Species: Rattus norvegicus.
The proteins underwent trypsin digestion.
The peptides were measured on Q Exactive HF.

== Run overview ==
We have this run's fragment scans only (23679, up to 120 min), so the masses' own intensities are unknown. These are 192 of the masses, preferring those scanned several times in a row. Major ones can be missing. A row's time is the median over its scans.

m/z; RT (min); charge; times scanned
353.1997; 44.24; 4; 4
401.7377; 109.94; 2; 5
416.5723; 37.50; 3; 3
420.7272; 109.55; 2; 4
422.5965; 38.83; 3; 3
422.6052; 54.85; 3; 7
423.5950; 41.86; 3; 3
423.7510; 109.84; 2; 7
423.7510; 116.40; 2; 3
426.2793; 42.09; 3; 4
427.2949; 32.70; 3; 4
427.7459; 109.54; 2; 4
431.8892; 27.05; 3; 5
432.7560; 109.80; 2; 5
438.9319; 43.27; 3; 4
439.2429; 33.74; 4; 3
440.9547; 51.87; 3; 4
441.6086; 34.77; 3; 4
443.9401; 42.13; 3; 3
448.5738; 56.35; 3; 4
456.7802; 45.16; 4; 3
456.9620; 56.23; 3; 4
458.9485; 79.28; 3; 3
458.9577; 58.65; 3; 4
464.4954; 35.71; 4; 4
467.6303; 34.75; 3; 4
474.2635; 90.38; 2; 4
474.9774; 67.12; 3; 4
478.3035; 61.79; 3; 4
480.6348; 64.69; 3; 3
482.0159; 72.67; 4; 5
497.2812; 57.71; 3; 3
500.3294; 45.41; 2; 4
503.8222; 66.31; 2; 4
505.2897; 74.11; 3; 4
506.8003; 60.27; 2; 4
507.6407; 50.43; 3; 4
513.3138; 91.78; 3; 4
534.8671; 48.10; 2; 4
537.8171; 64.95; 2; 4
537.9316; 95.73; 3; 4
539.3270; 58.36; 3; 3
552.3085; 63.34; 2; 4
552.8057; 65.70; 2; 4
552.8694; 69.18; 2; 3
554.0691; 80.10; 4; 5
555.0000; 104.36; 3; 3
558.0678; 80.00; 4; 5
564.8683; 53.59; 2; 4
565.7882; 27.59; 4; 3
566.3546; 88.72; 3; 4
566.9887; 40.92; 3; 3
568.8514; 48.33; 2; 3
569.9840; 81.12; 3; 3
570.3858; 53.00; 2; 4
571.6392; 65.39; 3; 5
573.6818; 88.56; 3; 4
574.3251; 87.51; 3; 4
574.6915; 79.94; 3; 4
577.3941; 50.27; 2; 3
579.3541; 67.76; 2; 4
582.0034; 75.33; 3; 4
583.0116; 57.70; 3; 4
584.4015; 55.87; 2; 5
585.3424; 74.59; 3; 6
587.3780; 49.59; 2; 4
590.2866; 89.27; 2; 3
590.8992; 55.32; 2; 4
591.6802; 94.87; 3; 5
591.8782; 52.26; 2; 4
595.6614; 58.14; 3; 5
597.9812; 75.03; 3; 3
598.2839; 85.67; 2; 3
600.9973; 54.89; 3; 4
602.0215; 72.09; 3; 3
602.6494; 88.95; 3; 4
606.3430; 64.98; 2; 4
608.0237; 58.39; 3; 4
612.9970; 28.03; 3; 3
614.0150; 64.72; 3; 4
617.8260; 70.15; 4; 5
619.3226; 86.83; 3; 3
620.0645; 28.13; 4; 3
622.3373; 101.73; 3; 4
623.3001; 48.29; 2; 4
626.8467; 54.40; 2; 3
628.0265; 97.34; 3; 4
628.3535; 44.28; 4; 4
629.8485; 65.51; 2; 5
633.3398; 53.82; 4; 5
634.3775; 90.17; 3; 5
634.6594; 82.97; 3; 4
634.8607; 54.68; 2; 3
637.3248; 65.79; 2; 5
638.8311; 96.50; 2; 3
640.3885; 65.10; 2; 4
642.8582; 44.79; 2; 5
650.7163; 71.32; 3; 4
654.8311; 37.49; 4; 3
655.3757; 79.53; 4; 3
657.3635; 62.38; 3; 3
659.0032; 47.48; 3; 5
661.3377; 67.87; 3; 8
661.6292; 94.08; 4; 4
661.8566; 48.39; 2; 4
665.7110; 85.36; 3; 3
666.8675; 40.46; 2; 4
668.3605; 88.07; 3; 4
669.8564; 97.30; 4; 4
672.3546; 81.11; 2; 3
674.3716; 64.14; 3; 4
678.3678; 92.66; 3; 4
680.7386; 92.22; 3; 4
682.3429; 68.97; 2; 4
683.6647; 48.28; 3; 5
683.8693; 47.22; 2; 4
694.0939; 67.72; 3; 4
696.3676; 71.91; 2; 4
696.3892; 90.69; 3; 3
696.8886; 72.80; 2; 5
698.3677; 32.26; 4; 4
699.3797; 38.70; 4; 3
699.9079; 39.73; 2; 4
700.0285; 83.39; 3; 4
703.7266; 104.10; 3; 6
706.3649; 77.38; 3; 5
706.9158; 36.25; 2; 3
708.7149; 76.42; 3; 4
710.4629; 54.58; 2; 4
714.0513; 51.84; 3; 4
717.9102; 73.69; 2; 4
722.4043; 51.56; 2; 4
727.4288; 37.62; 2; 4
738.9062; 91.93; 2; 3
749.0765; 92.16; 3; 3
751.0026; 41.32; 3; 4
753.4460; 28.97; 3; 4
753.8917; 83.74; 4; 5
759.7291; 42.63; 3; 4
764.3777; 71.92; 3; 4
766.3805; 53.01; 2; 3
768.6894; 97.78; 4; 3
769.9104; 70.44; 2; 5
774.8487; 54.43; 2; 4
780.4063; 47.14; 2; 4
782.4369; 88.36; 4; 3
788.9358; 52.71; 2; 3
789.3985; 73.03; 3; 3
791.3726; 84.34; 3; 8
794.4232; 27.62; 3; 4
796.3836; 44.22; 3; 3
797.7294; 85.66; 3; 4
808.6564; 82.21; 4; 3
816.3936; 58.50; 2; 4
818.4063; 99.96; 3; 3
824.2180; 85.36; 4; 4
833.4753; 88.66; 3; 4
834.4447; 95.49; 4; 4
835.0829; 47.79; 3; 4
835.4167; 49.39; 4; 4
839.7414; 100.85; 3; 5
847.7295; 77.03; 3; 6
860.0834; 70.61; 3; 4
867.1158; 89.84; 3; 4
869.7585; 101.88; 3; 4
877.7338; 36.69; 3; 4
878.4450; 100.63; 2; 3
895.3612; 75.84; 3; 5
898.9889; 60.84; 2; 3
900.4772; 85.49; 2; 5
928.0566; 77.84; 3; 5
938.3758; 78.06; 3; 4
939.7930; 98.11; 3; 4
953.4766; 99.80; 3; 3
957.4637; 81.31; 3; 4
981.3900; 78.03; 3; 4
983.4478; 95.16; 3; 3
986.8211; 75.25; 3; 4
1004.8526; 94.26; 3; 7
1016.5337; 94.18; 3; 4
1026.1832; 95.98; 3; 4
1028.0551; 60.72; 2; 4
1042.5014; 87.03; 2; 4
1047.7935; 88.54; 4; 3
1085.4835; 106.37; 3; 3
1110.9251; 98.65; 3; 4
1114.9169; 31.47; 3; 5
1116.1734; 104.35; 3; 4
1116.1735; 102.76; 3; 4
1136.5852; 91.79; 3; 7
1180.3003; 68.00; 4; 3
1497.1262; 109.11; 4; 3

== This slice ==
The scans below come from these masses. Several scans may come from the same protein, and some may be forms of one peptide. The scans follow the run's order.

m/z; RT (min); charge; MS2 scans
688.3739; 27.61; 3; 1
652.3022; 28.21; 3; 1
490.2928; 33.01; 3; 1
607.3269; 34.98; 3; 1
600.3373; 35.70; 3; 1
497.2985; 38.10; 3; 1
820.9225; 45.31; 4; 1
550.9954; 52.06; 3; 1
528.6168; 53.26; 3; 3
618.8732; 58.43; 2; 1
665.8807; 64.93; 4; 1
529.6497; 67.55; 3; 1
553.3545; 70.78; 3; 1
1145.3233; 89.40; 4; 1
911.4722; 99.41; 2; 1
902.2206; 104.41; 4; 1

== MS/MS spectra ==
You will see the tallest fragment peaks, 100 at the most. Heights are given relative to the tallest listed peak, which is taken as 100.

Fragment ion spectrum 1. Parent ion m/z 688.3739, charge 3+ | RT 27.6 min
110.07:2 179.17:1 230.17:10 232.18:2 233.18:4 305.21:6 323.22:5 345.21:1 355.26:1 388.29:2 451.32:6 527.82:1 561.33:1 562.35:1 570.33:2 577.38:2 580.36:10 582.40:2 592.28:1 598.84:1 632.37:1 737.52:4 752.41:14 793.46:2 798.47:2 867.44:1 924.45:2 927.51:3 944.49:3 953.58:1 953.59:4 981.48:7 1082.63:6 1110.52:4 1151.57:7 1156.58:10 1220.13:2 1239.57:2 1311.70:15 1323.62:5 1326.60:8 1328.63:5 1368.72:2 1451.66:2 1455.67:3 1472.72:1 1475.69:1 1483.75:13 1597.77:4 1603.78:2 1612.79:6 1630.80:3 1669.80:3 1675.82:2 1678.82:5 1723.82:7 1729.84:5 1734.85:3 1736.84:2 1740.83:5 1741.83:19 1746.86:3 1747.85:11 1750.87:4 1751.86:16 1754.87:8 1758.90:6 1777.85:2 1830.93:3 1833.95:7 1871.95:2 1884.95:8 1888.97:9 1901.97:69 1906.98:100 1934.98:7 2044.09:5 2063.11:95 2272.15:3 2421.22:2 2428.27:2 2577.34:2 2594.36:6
Potential peptides:
- [+304.2071]-K[+304.2071]SEEGGDGDEK[+304.2071] (0.99)
Protein: Plasma membrane calcium-transporting ATPase 1 (Atp2b1, P11505)
Fragment matches:
tag ion	305.21
y1	451.32
b5-H2O++	561.33
y2-H2O	562.35
b5++	570.33
y2	580.36
b6++	598.84
b1	737.52
y4	752.41
y5	867.44
y6	924.45
b3	953.59
y7	981.48
b4	1082.63
y8	1110.52
y9	1239.57
b7	1311.70
y10	1326.60
b8	1368.72
b9	1483.75
b10	1612.79
prec	2063.11

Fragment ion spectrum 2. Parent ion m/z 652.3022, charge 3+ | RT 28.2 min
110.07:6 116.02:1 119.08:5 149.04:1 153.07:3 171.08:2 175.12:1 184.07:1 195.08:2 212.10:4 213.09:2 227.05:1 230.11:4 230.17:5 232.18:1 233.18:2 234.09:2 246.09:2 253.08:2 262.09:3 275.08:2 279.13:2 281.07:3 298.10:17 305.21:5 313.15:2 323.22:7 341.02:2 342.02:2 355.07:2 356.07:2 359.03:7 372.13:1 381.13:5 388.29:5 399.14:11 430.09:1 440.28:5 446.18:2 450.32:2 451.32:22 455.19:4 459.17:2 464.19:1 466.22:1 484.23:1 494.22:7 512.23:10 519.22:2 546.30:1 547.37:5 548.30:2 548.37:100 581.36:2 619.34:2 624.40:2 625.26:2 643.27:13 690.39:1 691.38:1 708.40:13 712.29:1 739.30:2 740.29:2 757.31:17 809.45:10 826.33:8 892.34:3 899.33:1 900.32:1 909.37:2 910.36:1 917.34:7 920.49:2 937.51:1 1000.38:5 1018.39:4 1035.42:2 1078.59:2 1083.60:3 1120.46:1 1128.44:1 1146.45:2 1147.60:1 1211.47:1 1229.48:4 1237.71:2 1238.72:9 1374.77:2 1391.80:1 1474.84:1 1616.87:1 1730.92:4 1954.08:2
Potential peptides:
- C[+57.0215]HTIMNC[+57.0215]TQTC[+57.0215]PK[+304.2071] (0.99)
Protein: Succinate dehydrogenase [ubiquinone] iron-sulfur subunit, mitochondrial (Sdhb, P21913)
Fragment matches:
imm. H	110.07
internal TQ-H2O	212.10
internal TQ	230.11
internal C[+57.0215]T-CO	234.09
internal MN	246.09
internal C[+57.0215]T	262.09
internal NC[+57.0215]	275.08
b2	298.10
tag ion	305.21
b3-H2O	381.13
b3	399.14
y1	451.32
b7++	459.17
a4	484.23
b4-H2O	494.22
b4	512.23
y2	548.37
b5-H2O	625.26
b5	643.27
y3-H2O	690.39
y3-NH3	691.38
y3	708.40
b6-H2O	739.30
b6-NH3	740.29
b6	757.31
y4	809.45
b7-H2O	899.33
b7-NH3	900.32
b7	917.34
y5-NH3	920.49
y5	937.51
b8-H2O	1000.38
b8	1018.39
b9-H2O	1128.44
b9	1146.45
b10-H2O	1229.48

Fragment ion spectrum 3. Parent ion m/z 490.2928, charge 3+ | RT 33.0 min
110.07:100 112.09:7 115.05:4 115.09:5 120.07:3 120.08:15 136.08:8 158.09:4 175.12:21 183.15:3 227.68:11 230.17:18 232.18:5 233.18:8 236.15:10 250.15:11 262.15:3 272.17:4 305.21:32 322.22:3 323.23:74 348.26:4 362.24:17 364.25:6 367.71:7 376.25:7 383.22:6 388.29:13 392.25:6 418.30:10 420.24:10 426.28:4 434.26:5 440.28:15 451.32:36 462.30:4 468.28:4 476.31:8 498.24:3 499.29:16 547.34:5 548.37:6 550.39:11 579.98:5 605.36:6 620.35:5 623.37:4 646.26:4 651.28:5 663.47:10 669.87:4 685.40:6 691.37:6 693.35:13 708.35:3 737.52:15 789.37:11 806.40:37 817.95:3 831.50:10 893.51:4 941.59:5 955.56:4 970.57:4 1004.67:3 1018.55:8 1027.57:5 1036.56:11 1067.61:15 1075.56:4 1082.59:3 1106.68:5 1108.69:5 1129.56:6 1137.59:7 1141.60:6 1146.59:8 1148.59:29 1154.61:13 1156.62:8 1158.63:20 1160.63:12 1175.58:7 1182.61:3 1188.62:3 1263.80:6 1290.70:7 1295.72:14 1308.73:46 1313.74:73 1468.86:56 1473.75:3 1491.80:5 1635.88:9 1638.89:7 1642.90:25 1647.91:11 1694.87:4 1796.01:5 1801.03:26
Potential peptides:
- [+304.2071]-DRDDIVK[+304.2071] (0.70)
- something unlisted (0.30)
Protein: Plasma membrane calcium-transporting ATPase 1 (Atp2b1, P11505), if the peptide is right
Fragment matches:
imm. R-NH3	112.09
tag ion	305.21
a1	392.25
b1	420.24
y1	451.32
y2	550.39
y3	663.47
b3	691.37
b4-NH3	789.37
b4	806.40
b6	1018.55
prec	1468.86

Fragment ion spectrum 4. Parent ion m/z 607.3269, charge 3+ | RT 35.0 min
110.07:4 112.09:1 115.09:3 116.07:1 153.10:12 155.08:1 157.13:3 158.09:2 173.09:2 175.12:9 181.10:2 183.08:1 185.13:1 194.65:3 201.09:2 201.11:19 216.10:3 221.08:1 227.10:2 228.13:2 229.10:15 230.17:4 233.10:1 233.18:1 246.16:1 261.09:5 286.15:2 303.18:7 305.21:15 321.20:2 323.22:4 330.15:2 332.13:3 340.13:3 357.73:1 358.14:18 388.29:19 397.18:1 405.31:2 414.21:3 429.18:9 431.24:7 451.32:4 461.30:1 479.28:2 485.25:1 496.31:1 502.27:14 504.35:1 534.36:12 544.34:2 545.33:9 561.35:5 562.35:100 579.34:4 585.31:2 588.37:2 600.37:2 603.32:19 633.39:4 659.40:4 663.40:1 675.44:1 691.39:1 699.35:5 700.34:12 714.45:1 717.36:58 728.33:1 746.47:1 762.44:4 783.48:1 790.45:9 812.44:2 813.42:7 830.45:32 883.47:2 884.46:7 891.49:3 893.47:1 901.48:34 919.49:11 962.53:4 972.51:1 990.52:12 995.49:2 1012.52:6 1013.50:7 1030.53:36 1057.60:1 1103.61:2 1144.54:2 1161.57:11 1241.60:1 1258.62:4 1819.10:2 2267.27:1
Potential peptides:
- [+304.2071]-KEPMEALNTAQGAR (0.75)
- K[+304.2071]EPMEALNTAQGAR (0.25)
Localization is not certain.
Protein: RGD1563224 protein (Tmem65, A1L1L9)
Fragment matches (top candidate):
imm. R-NH3	112.09
internal TA-H2O	155.08
internal AL-CO	157.13
y1-NH3	158.09
internal TA	173.09
y1	175.12
internal EA-H2O	183.08
internal AL	185.13
internal EA	201.09
internal PM-CO	201.11
internal NT	216.10
internal EP	227.10
internal LN	228.13
internal PM	229.10
internal ME-CO	233.10
y2	246.16
internal ME	261.09
y3-NH3	286.15
y3	303.18
tag ion	305.21
b3-H2O++	321.20
internal MEA	332.13
internal EPM-H2O	340.13
internal EPM	358.14
a1	405.31
y4-NH3	414.21
internal PMEA	429.18
y4	431.24
y5-NH3	485.25
y5	502.27
a2	534.36
b2-H2O	544.34
b2-NH3	545.33
b2	562.35
y6-H2O	585.31
y6	603.32
b3	659.40
y7-H2O	699.35
y7-NH3	700.34
y7	717.36
b4	790.45
y8-H2O	812.44
y8-NH3	813.42
y8	830.45
y9-H2O	883.47
y9-NH3	884.46
a5	891.49
y9	901.48
b5	919.49
a6	962.53
b6-H2O	972.51
b6	990.52
y10-H2O	1012.52
y10-NH3	1013.50
y10	1030.53
b7	1103.61
y11-NH3	1144.54
y11	1161.57
y12-NH3	1241.60
y12	1258.62

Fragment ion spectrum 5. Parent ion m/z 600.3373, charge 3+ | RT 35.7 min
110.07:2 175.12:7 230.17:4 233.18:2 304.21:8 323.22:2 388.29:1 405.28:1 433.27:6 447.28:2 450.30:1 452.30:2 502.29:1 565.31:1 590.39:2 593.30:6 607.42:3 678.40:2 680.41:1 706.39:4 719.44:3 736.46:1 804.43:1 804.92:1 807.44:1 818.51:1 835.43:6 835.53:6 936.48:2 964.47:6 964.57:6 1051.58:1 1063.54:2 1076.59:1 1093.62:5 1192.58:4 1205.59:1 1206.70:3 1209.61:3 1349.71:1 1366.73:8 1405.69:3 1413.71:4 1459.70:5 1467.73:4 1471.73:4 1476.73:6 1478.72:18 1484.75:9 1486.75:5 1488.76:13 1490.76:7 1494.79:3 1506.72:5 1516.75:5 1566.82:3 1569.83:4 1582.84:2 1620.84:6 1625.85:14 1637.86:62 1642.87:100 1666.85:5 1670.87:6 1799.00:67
Potential peptides:
- [+304.2071]-QC[+57.0215]IEEVEK[+304.2071]R (0.99)
Protein: Active breakpoint cluster region-related protein (Abr, A0A0G2JTR4)
Fragment matches:
y1	175.12
y2++	304.21
a1	405.28
b1	433.27
a2	565.31
y2-NH3	590.39
b2	593.30
y2	607.42
a3	678.40
b3	706.39
y3-NH3	719.44
y3	736.46
b8-NH3++	804.43
a4	807.44
y4-NH3	818.51
b4	835.43
y4	835.53
a5	936.48
b5	964.47
y5	964.57
b6	1063.54
y6-NH3	1076.59
y6	1093.62
b7	1192.58
y7	1206.70
y8-NH3	1349.71
y8	1366.73
prec	1799.00

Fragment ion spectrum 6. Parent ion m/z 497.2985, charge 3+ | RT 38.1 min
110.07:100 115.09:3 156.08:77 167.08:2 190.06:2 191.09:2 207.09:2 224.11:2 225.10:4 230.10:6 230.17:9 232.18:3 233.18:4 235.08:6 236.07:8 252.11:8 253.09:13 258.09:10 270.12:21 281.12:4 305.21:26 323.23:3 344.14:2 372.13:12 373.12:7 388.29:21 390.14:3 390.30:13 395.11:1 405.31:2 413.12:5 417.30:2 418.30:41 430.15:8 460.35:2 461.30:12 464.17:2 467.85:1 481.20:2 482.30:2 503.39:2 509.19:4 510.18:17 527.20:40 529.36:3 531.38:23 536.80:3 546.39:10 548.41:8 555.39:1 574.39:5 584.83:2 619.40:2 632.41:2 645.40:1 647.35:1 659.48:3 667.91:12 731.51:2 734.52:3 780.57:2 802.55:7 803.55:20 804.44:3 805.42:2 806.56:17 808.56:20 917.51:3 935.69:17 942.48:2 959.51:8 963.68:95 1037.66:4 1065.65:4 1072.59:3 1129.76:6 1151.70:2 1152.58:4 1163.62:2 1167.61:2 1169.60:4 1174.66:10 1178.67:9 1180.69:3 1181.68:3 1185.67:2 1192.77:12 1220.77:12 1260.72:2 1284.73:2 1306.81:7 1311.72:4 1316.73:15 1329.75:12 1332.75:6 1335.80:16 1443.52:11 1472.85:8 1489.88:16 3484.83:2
Potential peptides:
- [+304.2071]-IIK[+304.2071]PC[+57.0215]NH (0.99)
Protein: Glutamate dehydrogenase 1, mitochondrial (Glud1, P10860)
Fragment matches:
imm. H	110.07
y1	156.08
internal PC[+57.0215]-CO	230.10
y2-H2O	252.11
y2-NH3	253.09
internal PC[+57.0215]	258.09
y2	270.12
tag ion	305.21
internal PC[+57.0215]N	372.13
a1	390.30
y3-NH3	413.12
b1	418.30
y3	430.15
a2	503.39
y4-H2O	509.19
y4-NH3	510.18
y4	527.20
b2	531.38
y6++	536.80
internal IK[+304.2071]	546.39
b6++	667.91
internal K[+304.2071]PC[+57.0215]N	804.44
a3	935.69
y5-NH3	942.48
y5	959.51
b3	963.68
y6	1072.59
a5	1192.77
b5	1220.77
prec	1489.88

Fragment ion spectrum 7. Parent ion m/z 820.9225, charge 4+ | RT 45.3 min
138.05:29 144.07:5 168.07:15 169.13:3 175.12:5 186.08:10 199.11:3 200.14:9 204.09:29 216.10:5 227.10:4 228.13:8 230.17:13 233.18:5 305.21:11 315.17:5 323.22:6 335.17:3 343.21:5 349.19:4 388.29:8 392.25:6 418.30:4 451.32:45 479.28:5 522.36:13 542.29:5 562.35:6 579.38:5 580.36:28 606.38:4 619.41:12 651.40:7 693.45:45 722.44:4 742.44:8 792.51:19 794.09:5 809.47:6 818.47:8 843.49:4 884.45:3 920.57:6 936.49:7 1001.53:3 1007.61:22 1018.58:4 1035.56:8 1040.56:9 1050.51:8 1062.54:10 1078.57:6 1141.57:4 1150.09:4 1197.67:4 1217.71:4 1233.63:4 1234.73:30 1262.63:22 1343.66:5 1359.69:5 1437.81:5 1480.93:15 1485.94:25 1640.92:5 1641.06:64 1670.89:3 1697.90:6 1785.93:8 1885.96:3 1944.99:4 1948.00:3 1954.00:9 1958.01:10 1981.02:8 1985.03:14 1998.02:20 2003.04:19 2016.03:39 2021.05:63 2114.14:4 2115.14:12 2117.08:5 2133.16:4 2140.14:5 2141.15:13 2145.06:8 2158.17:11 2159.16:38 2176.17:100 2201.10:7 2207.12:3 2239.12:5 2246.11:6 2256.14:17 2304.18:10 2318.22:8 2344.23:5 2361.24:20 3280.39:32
Potential peptides:
- [+304.2071]-LSTSQDAAC[+57.0215]K[+304.2071]DTEETPESAEAK[+304.2071] (0.99)
Protein: Protein phosphatase 6, regulatory subunit 3 (Ppp6r3, A0ABK0LZ23)
Fragment matches:
tag ion	305.21
b1	418.30
y1	451.32
y2	522.36
b3	606.38
y3	651.40
y4	722.44
y5	809.47
b6	936.49
y7	1035.56
b8	1078.57
b10	1670.89
b11	1785.93
b13-H2O	1998.02
b13	2016.03
a14	2117.08
b14	2145.06
b15	2246.11
y15-H2O	2256.14

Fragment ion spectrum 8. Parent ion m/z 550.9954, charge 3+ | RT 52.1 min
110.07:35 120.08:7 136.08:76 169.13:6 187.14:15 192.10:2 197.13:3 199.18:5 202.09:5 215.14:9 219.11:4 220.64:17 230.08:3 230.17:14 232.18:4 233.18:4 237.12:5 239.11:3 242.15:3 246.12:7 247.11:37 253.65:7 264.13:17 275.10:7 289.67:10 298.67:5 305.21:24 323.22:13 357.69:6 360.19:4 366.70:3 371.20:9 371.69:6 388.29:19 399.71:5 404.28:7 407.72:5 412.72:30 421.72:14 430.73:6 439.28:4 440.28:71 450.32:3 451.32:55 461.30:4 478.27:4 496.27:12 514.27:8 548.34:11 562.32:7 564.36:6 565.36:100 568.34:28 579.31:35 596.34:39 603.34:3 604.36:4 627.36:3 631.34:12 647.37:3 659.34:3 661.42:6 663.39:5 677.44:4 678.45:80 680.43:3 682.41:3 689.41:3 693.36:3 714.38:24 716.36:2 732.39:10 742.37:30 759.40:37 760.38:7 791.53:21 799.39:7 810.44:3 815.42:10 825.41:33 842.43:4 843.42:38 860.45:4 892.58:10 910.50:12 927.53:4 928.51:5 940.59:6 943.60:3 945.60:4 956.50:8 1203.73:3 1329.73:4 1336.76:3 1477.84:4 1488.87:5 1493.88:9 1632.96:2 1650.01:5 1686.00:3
Potential peptides:
- [+304.2071]-QYYTLLNK[+304.2071] (0.99)
Protein: G3BP stress granule assembly factor 2 (G3bp2, A0ABK0L449)
Fragment matches:
imm. Y	136.08
internal TL-CO	187.14
internal TL-H2O	197.13
internal TL	215.14
tag ion	305.21
y1	451.32
y2-NH3	548.34
y2	565.36
a2	568.34
b2-NH3	579.31
b2	596.34
y3-NH3	661.42
y3	678.45
b3-NH3	742.37
b3	759.40
y4	791.53
b4-H2O	842.43
b4-NH3	843.42
b4	860.45
y5	892.58
b5-NH3	956.50

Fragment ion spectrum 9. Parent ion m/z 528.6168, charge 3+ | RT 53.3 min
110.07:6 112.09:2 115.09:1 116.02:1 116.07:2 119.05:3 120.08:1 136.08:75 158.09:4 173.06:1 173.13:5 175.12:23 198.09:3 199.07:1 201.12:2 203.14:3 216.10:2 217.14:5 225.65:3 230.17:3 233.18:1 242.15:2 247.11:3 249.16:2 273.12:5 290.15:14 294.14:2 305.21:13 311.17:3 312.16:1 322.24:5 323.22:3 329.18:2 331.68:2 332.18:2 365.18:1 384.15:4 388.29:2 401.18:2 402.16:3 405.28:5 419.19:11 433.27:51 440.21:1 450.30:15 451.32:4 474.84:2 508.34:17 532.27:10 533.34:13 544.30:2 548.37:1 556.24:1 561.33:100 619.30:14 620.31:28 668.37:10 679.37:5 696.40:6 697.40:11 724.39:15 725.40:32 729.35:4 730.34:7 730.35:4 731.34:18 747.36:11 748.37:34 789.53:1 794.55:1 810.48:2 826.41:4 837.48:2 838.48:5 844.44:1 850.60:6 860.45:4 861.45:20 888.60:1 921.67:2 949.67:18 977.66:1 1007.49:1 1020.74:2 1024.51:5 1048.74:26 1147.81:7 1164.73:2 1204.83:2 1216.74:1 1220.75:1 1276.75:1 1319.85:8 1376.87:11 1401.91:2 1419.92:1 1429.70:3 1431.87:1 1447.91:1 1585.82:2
Potential peptides:
- [+304.2071]-QQYLQSIEDR (0.99)
Protein: Succinate dehydrogenase [ubiquinone] iron-sulfur subunit, mitochondrial (Sdhb, P21913)
Fragment matches:
imm. R-NH3	112.09
imm. Y	136.08
y1-NH3	158.09
internal SI-CO	173.13
y1	175.12
internal QS-H2O	198.09
internal SI	201.12
internal QS	216.10
internal LQ	242.15
y2-NH3	273.12
y2	290.15
tag ion	305.21
internal LQS-H2O	311.17
internal LQS	329.18
y6-H2O++	365.18
y3-H2O	401.18
y3-NH3	402.16
a1	405.28
y3	419.19
b1	433.27
y4	532.27
a2	533.34
b2-NH3	544.30
b2	561.33
y5	619.30
a3	696.40
b3	724.39
y6-H2O	729.35
y6-NH3	730.34
y6	747.36
b4	837.48
y7	860.45

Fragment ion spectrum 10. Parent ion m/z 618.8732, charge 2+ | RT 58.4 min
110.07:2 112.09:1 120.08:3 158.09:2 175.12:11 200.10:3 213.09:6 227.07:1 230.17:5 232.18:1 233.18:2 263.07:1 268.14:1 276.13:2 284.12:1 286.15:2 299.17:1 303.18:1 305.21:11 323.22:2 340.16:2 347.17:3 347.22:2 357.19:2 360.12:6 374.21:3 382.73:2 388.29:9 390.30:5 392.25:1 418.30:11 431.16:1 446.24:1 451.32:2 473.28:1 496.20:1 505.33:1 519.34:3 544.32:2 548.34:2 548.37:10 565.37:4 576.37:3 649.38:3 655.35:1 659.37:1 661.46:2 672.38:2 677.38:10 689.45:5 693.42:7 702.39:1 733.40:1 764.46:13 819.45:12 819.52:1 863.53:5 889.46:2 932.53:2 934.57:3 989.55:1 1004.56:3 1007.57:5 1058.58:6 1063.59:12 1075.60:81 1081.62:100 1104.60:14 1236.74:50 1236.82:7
Potential peptides:
- [+304.2071]-IFQAVAQR (0.99)
Protein: Long-chain fatty acid transport protein 1 (Slc27a1, P97849)
Fragment matches:
imm. R-NH3	112.09
imm. F	120.08
y1-NH3	158.09
y1	175.12
y2-NH3	286.15
y2	303.18
tag ion	305.21
y3-NH3	357.19
y3	374.21
a1	390.30
b1	418.30
y4	473.28
y5	544.32
b2	565.37
y6-NH3	655.35
y6	672.38
b3	693.42
b4	764.46
y7	819.45
b5	863.53
b6	934.57
prec	1236.74

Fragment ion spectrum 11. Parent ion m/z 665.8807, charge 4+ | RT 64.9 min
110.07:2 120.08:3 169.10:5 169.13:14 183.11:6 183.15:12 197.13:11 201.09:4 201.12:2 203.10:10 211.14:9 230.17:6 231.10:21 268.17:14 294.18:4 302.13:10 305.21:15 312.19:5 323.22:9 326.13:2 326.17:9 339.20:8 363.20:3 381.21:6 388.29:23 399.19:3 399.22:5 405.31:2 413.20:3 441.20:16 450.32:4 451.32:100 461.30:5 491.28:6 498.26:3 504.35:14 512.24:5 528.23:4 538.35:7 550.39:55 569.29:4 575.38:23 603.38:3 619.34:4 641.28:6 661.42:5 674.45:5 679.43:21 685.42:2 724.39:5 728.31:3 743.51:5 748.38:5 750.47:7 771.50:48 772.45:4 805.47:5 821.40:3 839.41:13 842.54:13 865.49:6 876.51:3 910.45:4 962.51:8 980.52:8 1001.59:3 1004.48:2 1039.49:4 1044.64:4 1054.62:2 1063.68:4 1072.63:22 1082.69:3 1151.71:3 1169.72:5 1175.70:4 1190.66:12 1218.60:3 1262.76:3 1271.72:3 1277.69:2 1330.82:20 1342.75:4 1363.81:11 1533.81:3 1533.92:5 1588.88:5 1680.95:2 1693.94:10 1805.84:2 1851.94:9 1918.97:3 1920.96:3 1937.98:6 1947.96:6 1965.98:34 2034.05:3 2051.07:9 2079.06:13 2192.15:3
Potential peptides:
- TEAPVAAK[+304.2071]PLTSPLDDAEVK[+304.2071] (0.99)
Protein: Vesicle-associated membrane protein-associated protein B (Vapb, Q9Z269)
Fragment matches:
a2	203.10
b2	231.10
internal APV	268.17
internal PLT-H2O	294.18
b3	302.13
tag ion	305.21
internal PLT	312.19
internal PLD	326.17
internal APVA	339.20
b4	399.19
internal PLTS	399.22
internal SPLD	413.20
internal PLDD	441.20
y1	451.32
b5	498.26
internal PLDDA	512.24
y2	550.39
b6	569.29
internal AAK[+304.2071]	575.38
internal PLDDAE	641.28
y3-H2O	661.42
internal VAAK[+304.2071]	674.45
y3	679.43
y4	750.47
internal PVAAK[+304.2071]	771.50
y5	865.49
y6-H2O	962.51
y6	980.52
a8	1044.64
b8-H2O	1054.62
b8	1072.63
y8	1190.66
y19-NH3++	1271.72
y9	1277.69
y12	1588.88

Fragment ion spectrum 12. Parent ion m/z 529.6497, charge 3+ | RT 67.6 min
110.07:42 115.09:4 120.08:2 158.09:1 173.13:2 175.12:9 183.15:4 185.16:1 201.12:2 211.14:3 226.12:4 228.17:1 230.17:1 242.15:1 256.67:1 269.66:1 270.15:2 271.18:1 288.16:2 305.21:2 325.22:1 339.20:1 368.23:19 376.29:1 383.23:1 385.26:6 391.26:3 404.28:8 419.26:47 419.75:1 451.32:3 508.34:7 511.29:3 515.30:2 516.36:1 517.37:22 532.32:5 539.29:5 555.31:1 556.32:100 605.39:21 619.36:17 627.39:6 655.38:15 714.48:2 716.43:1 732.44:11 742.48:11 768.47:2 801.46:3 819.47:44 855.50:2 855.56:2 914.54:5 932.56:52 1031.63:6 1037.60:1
Potential peptides:
- [+304.2071]-NHVLSLSFPIR (0.99)
Protein: Glutamate dehydrogenase 1, mitochondrial (Glud1, P10860)
Fragment matches:
imm. H	110.07
imm. F	120.08
y1-NH3	158.09
internal LS-CO	173.13
y1	175.12
internal PI-CO	183.15
internal LS	201.12
internal PI	211.14
b2-H2O++	269.66
b2-NH3++	270.15
y2-NH3	271.18
internal SLS	288.16
tag ion	305.21
y3-NH3	368.23
y3	385.26
a1	391.26
b1	419.26
y4-NH3	515.30
y4	532.32
b2-NH3	539.29
b2	556.32
y5	619.36
a3	627.39
b3	655.38
y6	732.44
b4	768.47
y7-H2O	801.46
y7	819.47
b5	855.50
y8-H2O	914.54
y8	932.56
y9	1031.63
b7-H2O	1037.60

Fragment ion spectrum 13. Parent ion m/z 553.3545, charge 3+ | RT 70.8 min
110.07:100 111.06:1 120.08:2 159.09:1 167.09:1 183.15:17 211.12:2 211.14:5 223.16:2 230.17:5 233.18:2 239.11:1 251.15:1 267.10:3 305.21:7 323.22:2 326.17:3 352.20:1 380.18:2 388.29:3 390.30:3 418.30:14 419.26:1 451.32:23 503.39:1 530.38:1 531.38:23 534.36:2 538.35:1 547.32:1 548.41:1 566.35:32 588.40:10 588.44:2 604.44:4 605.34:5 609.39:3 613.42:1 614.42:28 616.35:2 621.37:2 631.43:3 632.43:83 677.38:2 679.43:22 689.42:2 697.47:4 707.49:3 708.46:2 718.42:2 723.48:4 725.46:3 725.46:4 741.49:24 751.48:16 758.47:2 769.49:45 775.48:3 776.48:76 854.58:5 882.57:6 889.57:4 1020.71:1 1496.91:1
Potential peptides:
- [+304.2071]-LLTHLPLDK[+304.2071] (0.99)
Protein: FRY like transcription coactivator (Fryl, D3ZQY4)
Fragment matches:
imm. H	110.07
internal LP-CO	183.15
internal TH-CO	211.12
internal LP	211.14
internal HL-CO	223.16
internal TH	239.11
internal HL	251.15
tag ion	305.21
internal PLD	326.17
internal LTH	352.20
a1	390.30
b1	418.30
y1	451.32
a2	503.39
b2	531.38
y2	566.35
a3	604.44
b3-H2O	614.42
b3	632.43
y3	679.43
a4	741.49
b4-H2O	751.48
y4-H2O	758.47
b4	769.49
y4	776.48
a5	854.58
b5	882.57
y5	889.57

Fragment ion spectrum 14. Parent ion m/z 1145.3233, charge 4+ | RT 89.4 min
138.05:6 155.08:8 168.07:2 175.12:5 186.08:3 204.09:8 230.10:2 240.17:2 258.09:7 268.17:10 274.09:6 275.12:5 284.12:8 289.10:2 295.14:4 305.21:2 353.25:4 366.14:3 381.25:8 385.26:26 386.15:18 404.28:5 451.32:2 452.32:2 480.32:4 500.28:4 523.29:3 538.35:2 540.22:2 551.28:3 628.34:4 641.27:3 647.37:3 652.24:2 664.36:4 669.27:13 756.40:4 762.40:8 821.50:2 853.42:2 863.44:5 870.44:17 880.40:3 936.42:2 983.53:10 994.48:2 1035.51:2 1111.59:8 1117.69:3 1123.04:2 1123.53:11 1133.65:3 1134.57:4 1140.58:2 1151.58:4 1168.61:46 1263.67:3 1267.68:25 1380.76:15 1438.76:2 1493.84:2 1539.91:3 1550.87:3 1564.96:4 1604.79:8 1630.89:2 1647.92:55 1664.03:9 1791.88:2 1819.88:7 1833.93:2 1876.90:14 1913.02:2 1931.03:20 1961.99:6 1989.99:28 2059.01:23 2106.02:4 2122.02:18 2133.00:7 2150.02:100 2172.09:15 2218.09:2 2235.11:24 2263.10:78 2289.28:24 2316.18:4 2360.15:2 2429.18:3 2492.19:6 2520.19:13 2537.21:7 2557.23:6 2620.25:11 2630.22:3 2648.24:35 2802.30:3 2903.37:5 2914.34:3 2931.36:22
Potential peptides:
- [+304.2071]-VNEDTMEPLRDSQGLC[+57.0215]IPC[+57.0215]QPGEPGLLVGQINQQDPLR (0.99)
Protein: Long-chain fatty acid transport protein 1 (Slc27a1, P97849)
Fragment matches:
internal PG	155.08
y1	175.12
internal PC[+57.0215]-CO	230.10
internal PC[+57.0215]	258.09
internal PGL	268.17
internal PGE	284.12
internal C[+57.0215]Q	289.10
tag ion	305.21
internal PGLL	381.25
y3	385.26
internal PC[+57.0215]Q	386.15
b1	404.28
internal PGLLV	480.32
y4	500.28
internal PC[+57.0215]QPG	540.22
internal PGEPGL	551.28
y5	628.34
b3	647.37
internal PC[+57.0215]QPGE	669.27
y6	756.40
b4	762.40
y7-NH3	853.42
b5	863.44
y7	870.44
y8	983.53
b6	994.48
y9	1111.59
b17-H2O++	1123.04
b7	1123.53
y10-NH3	1151.58
y10	1168.61
y11	1267.68
y12	1380.76
y13	1493.84
y14	1550.87
b11	1604.79
y15-NH3	1630.89
y15	1647.92
a13	1791.88
b13	1819.88
b14	1876.90
y18-H2O	1913.02
y18	1931.03
a15	1961.99
b15	1989.99
a16	2122.02
b16-NH3	2133.00
b16	2150.02
a17	2235.11
b17	2263.10
y21	2316.18
b18	2360.15
a19	2492.19
b19	2520.19
a20	2620.25
b20-H2O	2630.22
b20	2648.24
b22	2802.30
a23	2903.37
b23-NH3	2914.34
b23	2931.36

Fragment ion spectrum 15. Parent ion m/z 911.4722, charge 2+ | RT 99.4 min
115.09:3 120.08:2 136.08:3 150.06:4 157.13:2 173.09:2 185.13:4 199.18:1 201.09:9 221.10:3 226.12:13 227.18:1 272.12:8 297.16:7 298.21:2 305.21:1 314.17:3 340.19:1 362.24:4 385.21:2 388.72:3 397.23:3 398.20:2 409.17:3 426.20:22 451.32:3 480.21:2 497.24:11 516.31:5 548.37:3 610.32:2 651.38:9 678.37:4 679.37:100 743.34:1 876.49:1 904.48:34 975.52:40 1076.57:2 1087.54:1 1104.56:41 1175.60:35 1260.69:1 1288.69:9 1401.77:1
Potential peptides:
- [+304.2071]-GPGYPQAEALLAEAM (0.99)
Protein: Endophilin-A1 (Sh3gl2, O35179)
Fragment matches:
imm. Y	136.08
y1	150.06
internal AL-CO	157.13
internal AE-CO	173.09
internal AL	185.13
internal LL-CO	199.18
internal AE	201.09
y2	221.10
internal PQ	226.12
internal LL	227.18
internal AEA	272.12
internal PQA	297.16
internal ALL	298.21
tag ion	305.21
internal EAL	314.17
b1	362.24
internal AEAL	385.21
internal PQAE	426.20
internal PQAEA	497.24
b3	516.31
internal PQAEAL	610.32
a4	651.38
b4	679.37
a6	876.49
b6	904.48
b7	975.52
a8	1076.57
b8-NH3	1087.54
b8	1104.56
b9	1175.60
a10	1260.69
b10	1288.69
b11	1401.77

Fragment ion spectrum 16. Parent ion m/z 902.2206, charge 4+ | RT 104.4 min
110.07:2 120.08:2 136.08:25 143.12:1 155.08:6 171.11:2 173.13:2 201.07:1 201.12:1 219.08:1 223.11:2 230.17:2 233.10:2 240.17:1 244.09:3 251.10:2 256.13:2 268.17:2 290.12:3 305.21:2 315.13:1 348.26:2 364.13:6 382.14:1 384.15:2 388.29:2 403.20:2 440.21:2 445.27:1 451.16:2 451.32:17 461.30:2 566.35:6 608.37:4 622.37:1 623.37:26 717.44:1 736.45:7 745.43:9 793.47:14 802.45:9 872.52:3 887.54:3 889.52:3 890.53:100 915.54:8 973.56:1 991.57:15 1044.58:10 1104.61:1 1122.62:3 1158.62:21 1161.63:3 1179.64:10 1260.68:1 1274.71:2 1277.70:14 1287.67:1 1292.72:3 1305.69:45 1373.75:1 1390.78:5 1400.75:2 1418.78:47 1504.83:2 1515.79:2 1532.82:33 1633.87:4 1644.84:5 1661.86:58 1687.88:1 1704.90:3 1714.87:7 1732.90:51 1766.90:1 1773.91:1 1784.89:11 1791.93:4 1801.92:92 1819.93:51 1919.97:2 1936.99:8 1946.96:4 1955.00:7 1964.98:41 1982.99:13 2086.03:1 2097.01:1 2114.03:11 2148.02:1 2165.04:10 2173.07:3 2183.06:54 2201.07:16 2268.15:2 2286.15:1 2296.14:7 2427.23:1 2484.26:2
Potential peptides:
- [+304.2071]-GVFHGIENFINEASYMSILGMTPGLGDK[+304.2071] (0.99)
Protein: Glutamate dehydrogenase 1, mitochondrial (Glud1, P10860)
Fragment matches:
imm. H	110.07
imm. F	120.08
imm. Y	136.08
internal GI-CO	143.12
internal PG	155.08
internal GI	171.11
internal SI-CO	173.13
internal MS-H2O	201.07
internal SI	201.12
internal MS	219.08
internal SY-CO	223.11
internal MT	233.10
internal EN	244.09
internal SY	251.10
internal TPG	256.13
internal PGL	268.17
internal GMT	290.12
tag ion	305.21
internal NEA	315.13
internal SYM-H2O	364.13
internal SYM	382.14
internal LGMT	403.20
internal PGLGD	440.21
y1	451.32
b2	461.30
y2	566.35
b3	608.37
y3	623.37
a4	717.44
y4	736.45
b4	745.43
y5	793.47
b5	802.45
y6-H2O	872.52
a6	887.54
y6	890.53
b6	915.54
y7-H2O	973.56
y7	991.57
b7	1044.58
y8-H2O	1104.61
y8	1122.62
b8	1158.62
y9-H2O	1161.63
y9	1179.64
y10-H2O	1274.71
a9	1277.70
b9-H2O	1287.67
y10	1292.72
b9	1305.69
a10	1390.78
b10	1418.78
a11	1504.83
b11-NH3	1515.79
b11	1532.82
a12	1633.87
b12-NH3	1644.84
b12	1661.86
a13	1704.90
b13-H2O	1714.87
b13	1732.90
a14	1791.93
b14-H2O	1801.92
b14	1819.93
a15	1955.00
b15-H2O	1964.98
b15	1982.99
a16	2086.03
b16-NH3	2097.01
b16	2114.03
a17	2173.07
b17-H2O	2183.06
b17	2201.07
b18-H2O	2296.14
b19	2427.23
b20	2484.26

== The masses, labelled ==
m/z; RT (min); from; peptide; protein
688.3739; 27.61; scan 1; [+304.2071]-K[+304.2071]SEEGGDGDEK[+304.2071]; Atp2b1
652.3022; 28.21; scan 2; C[+57.0215]HTIMNC[+57.0215]TQTC[+57.0215]PK[+304.2071]; Sdhb
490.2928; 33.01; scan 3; [+304.2071]-DRDDIVK[+304.2071] (uncertain); Atp2b1, if the peptide is right
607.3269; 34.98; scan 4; [+304.2071]-KEPMEALNTAQGAR (site uncertain); Tmem65
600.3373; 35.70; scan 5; [+304.2071]-QC[+57.0215]IEEVEK[+304.2071]R; Abr
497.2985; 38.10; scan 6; [+304.2071]-IIK[+304.2071]PC[+57.0215]NH; Glud1
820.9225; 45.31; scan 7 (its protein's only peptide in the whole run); [+304.2071]-LSTSQDAAC[+57.0215]K[+304.2071]DTEETPESAEAK[+304.2071]; Ppp6r3 (rests on one peptide)
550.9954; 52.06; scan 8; [+304.2071]-QYYTLLNK[+304.2071]; G3bp2
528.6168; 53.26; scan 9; [+304.2071]-QQYLQSIEDR; Sdhb
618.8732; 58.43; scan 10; [+304.2071]-IFQAVAQR; Slc27a1
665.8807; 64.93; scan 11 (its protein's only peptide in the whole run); TEAPVAAK[+304.2071]PLTSPLDDAEVK[+304.2071]; Vapb (rests on one peptide)
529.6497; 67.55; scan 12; [+304.2071]-NHVLSLSFPIR; Glud1
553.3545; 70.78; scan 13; [+304.2071]-LLTHLPLDK[+304.2071]; Fryl
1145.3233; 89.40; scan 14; [+304.2071]-VNEDTMEPLRDSQGLC[+57.0215]IPC[+57.0215]QPGEPGLLVGQINQQDPLR; Slc27a1
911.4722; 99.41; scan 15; [+304.2071]-GPGYPQAEALLAEAM; Sh3gl2
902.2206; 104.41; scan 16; [+304.2071]-GVFHGIENFINEASYMSILGMTPGLGDK[+304.2071]; Glud1

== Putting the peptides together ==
- Scans 2 and 9: 2 peptides of Succinate dehydrogenase [ubiquinone] iron-sulfur subunit, mitochondrial (Sdhb, P21913). These scans cover residues 170-179 and 245-257 of its 282 residues.
- Scans 6, 12 and 16: 3 peptides of Glutamate dehydrogenase 1, mitochondrial (Glud1, P10860). These scans cover residues 108-123 and 275-302 of its 558 residues.
- Scans 10 and 14: 2 peptides of Long-chain fatty acid transport protein 1 (Slc27a1, P97849). These scans cover residues 81-88 and 424-461 of its 646 residues.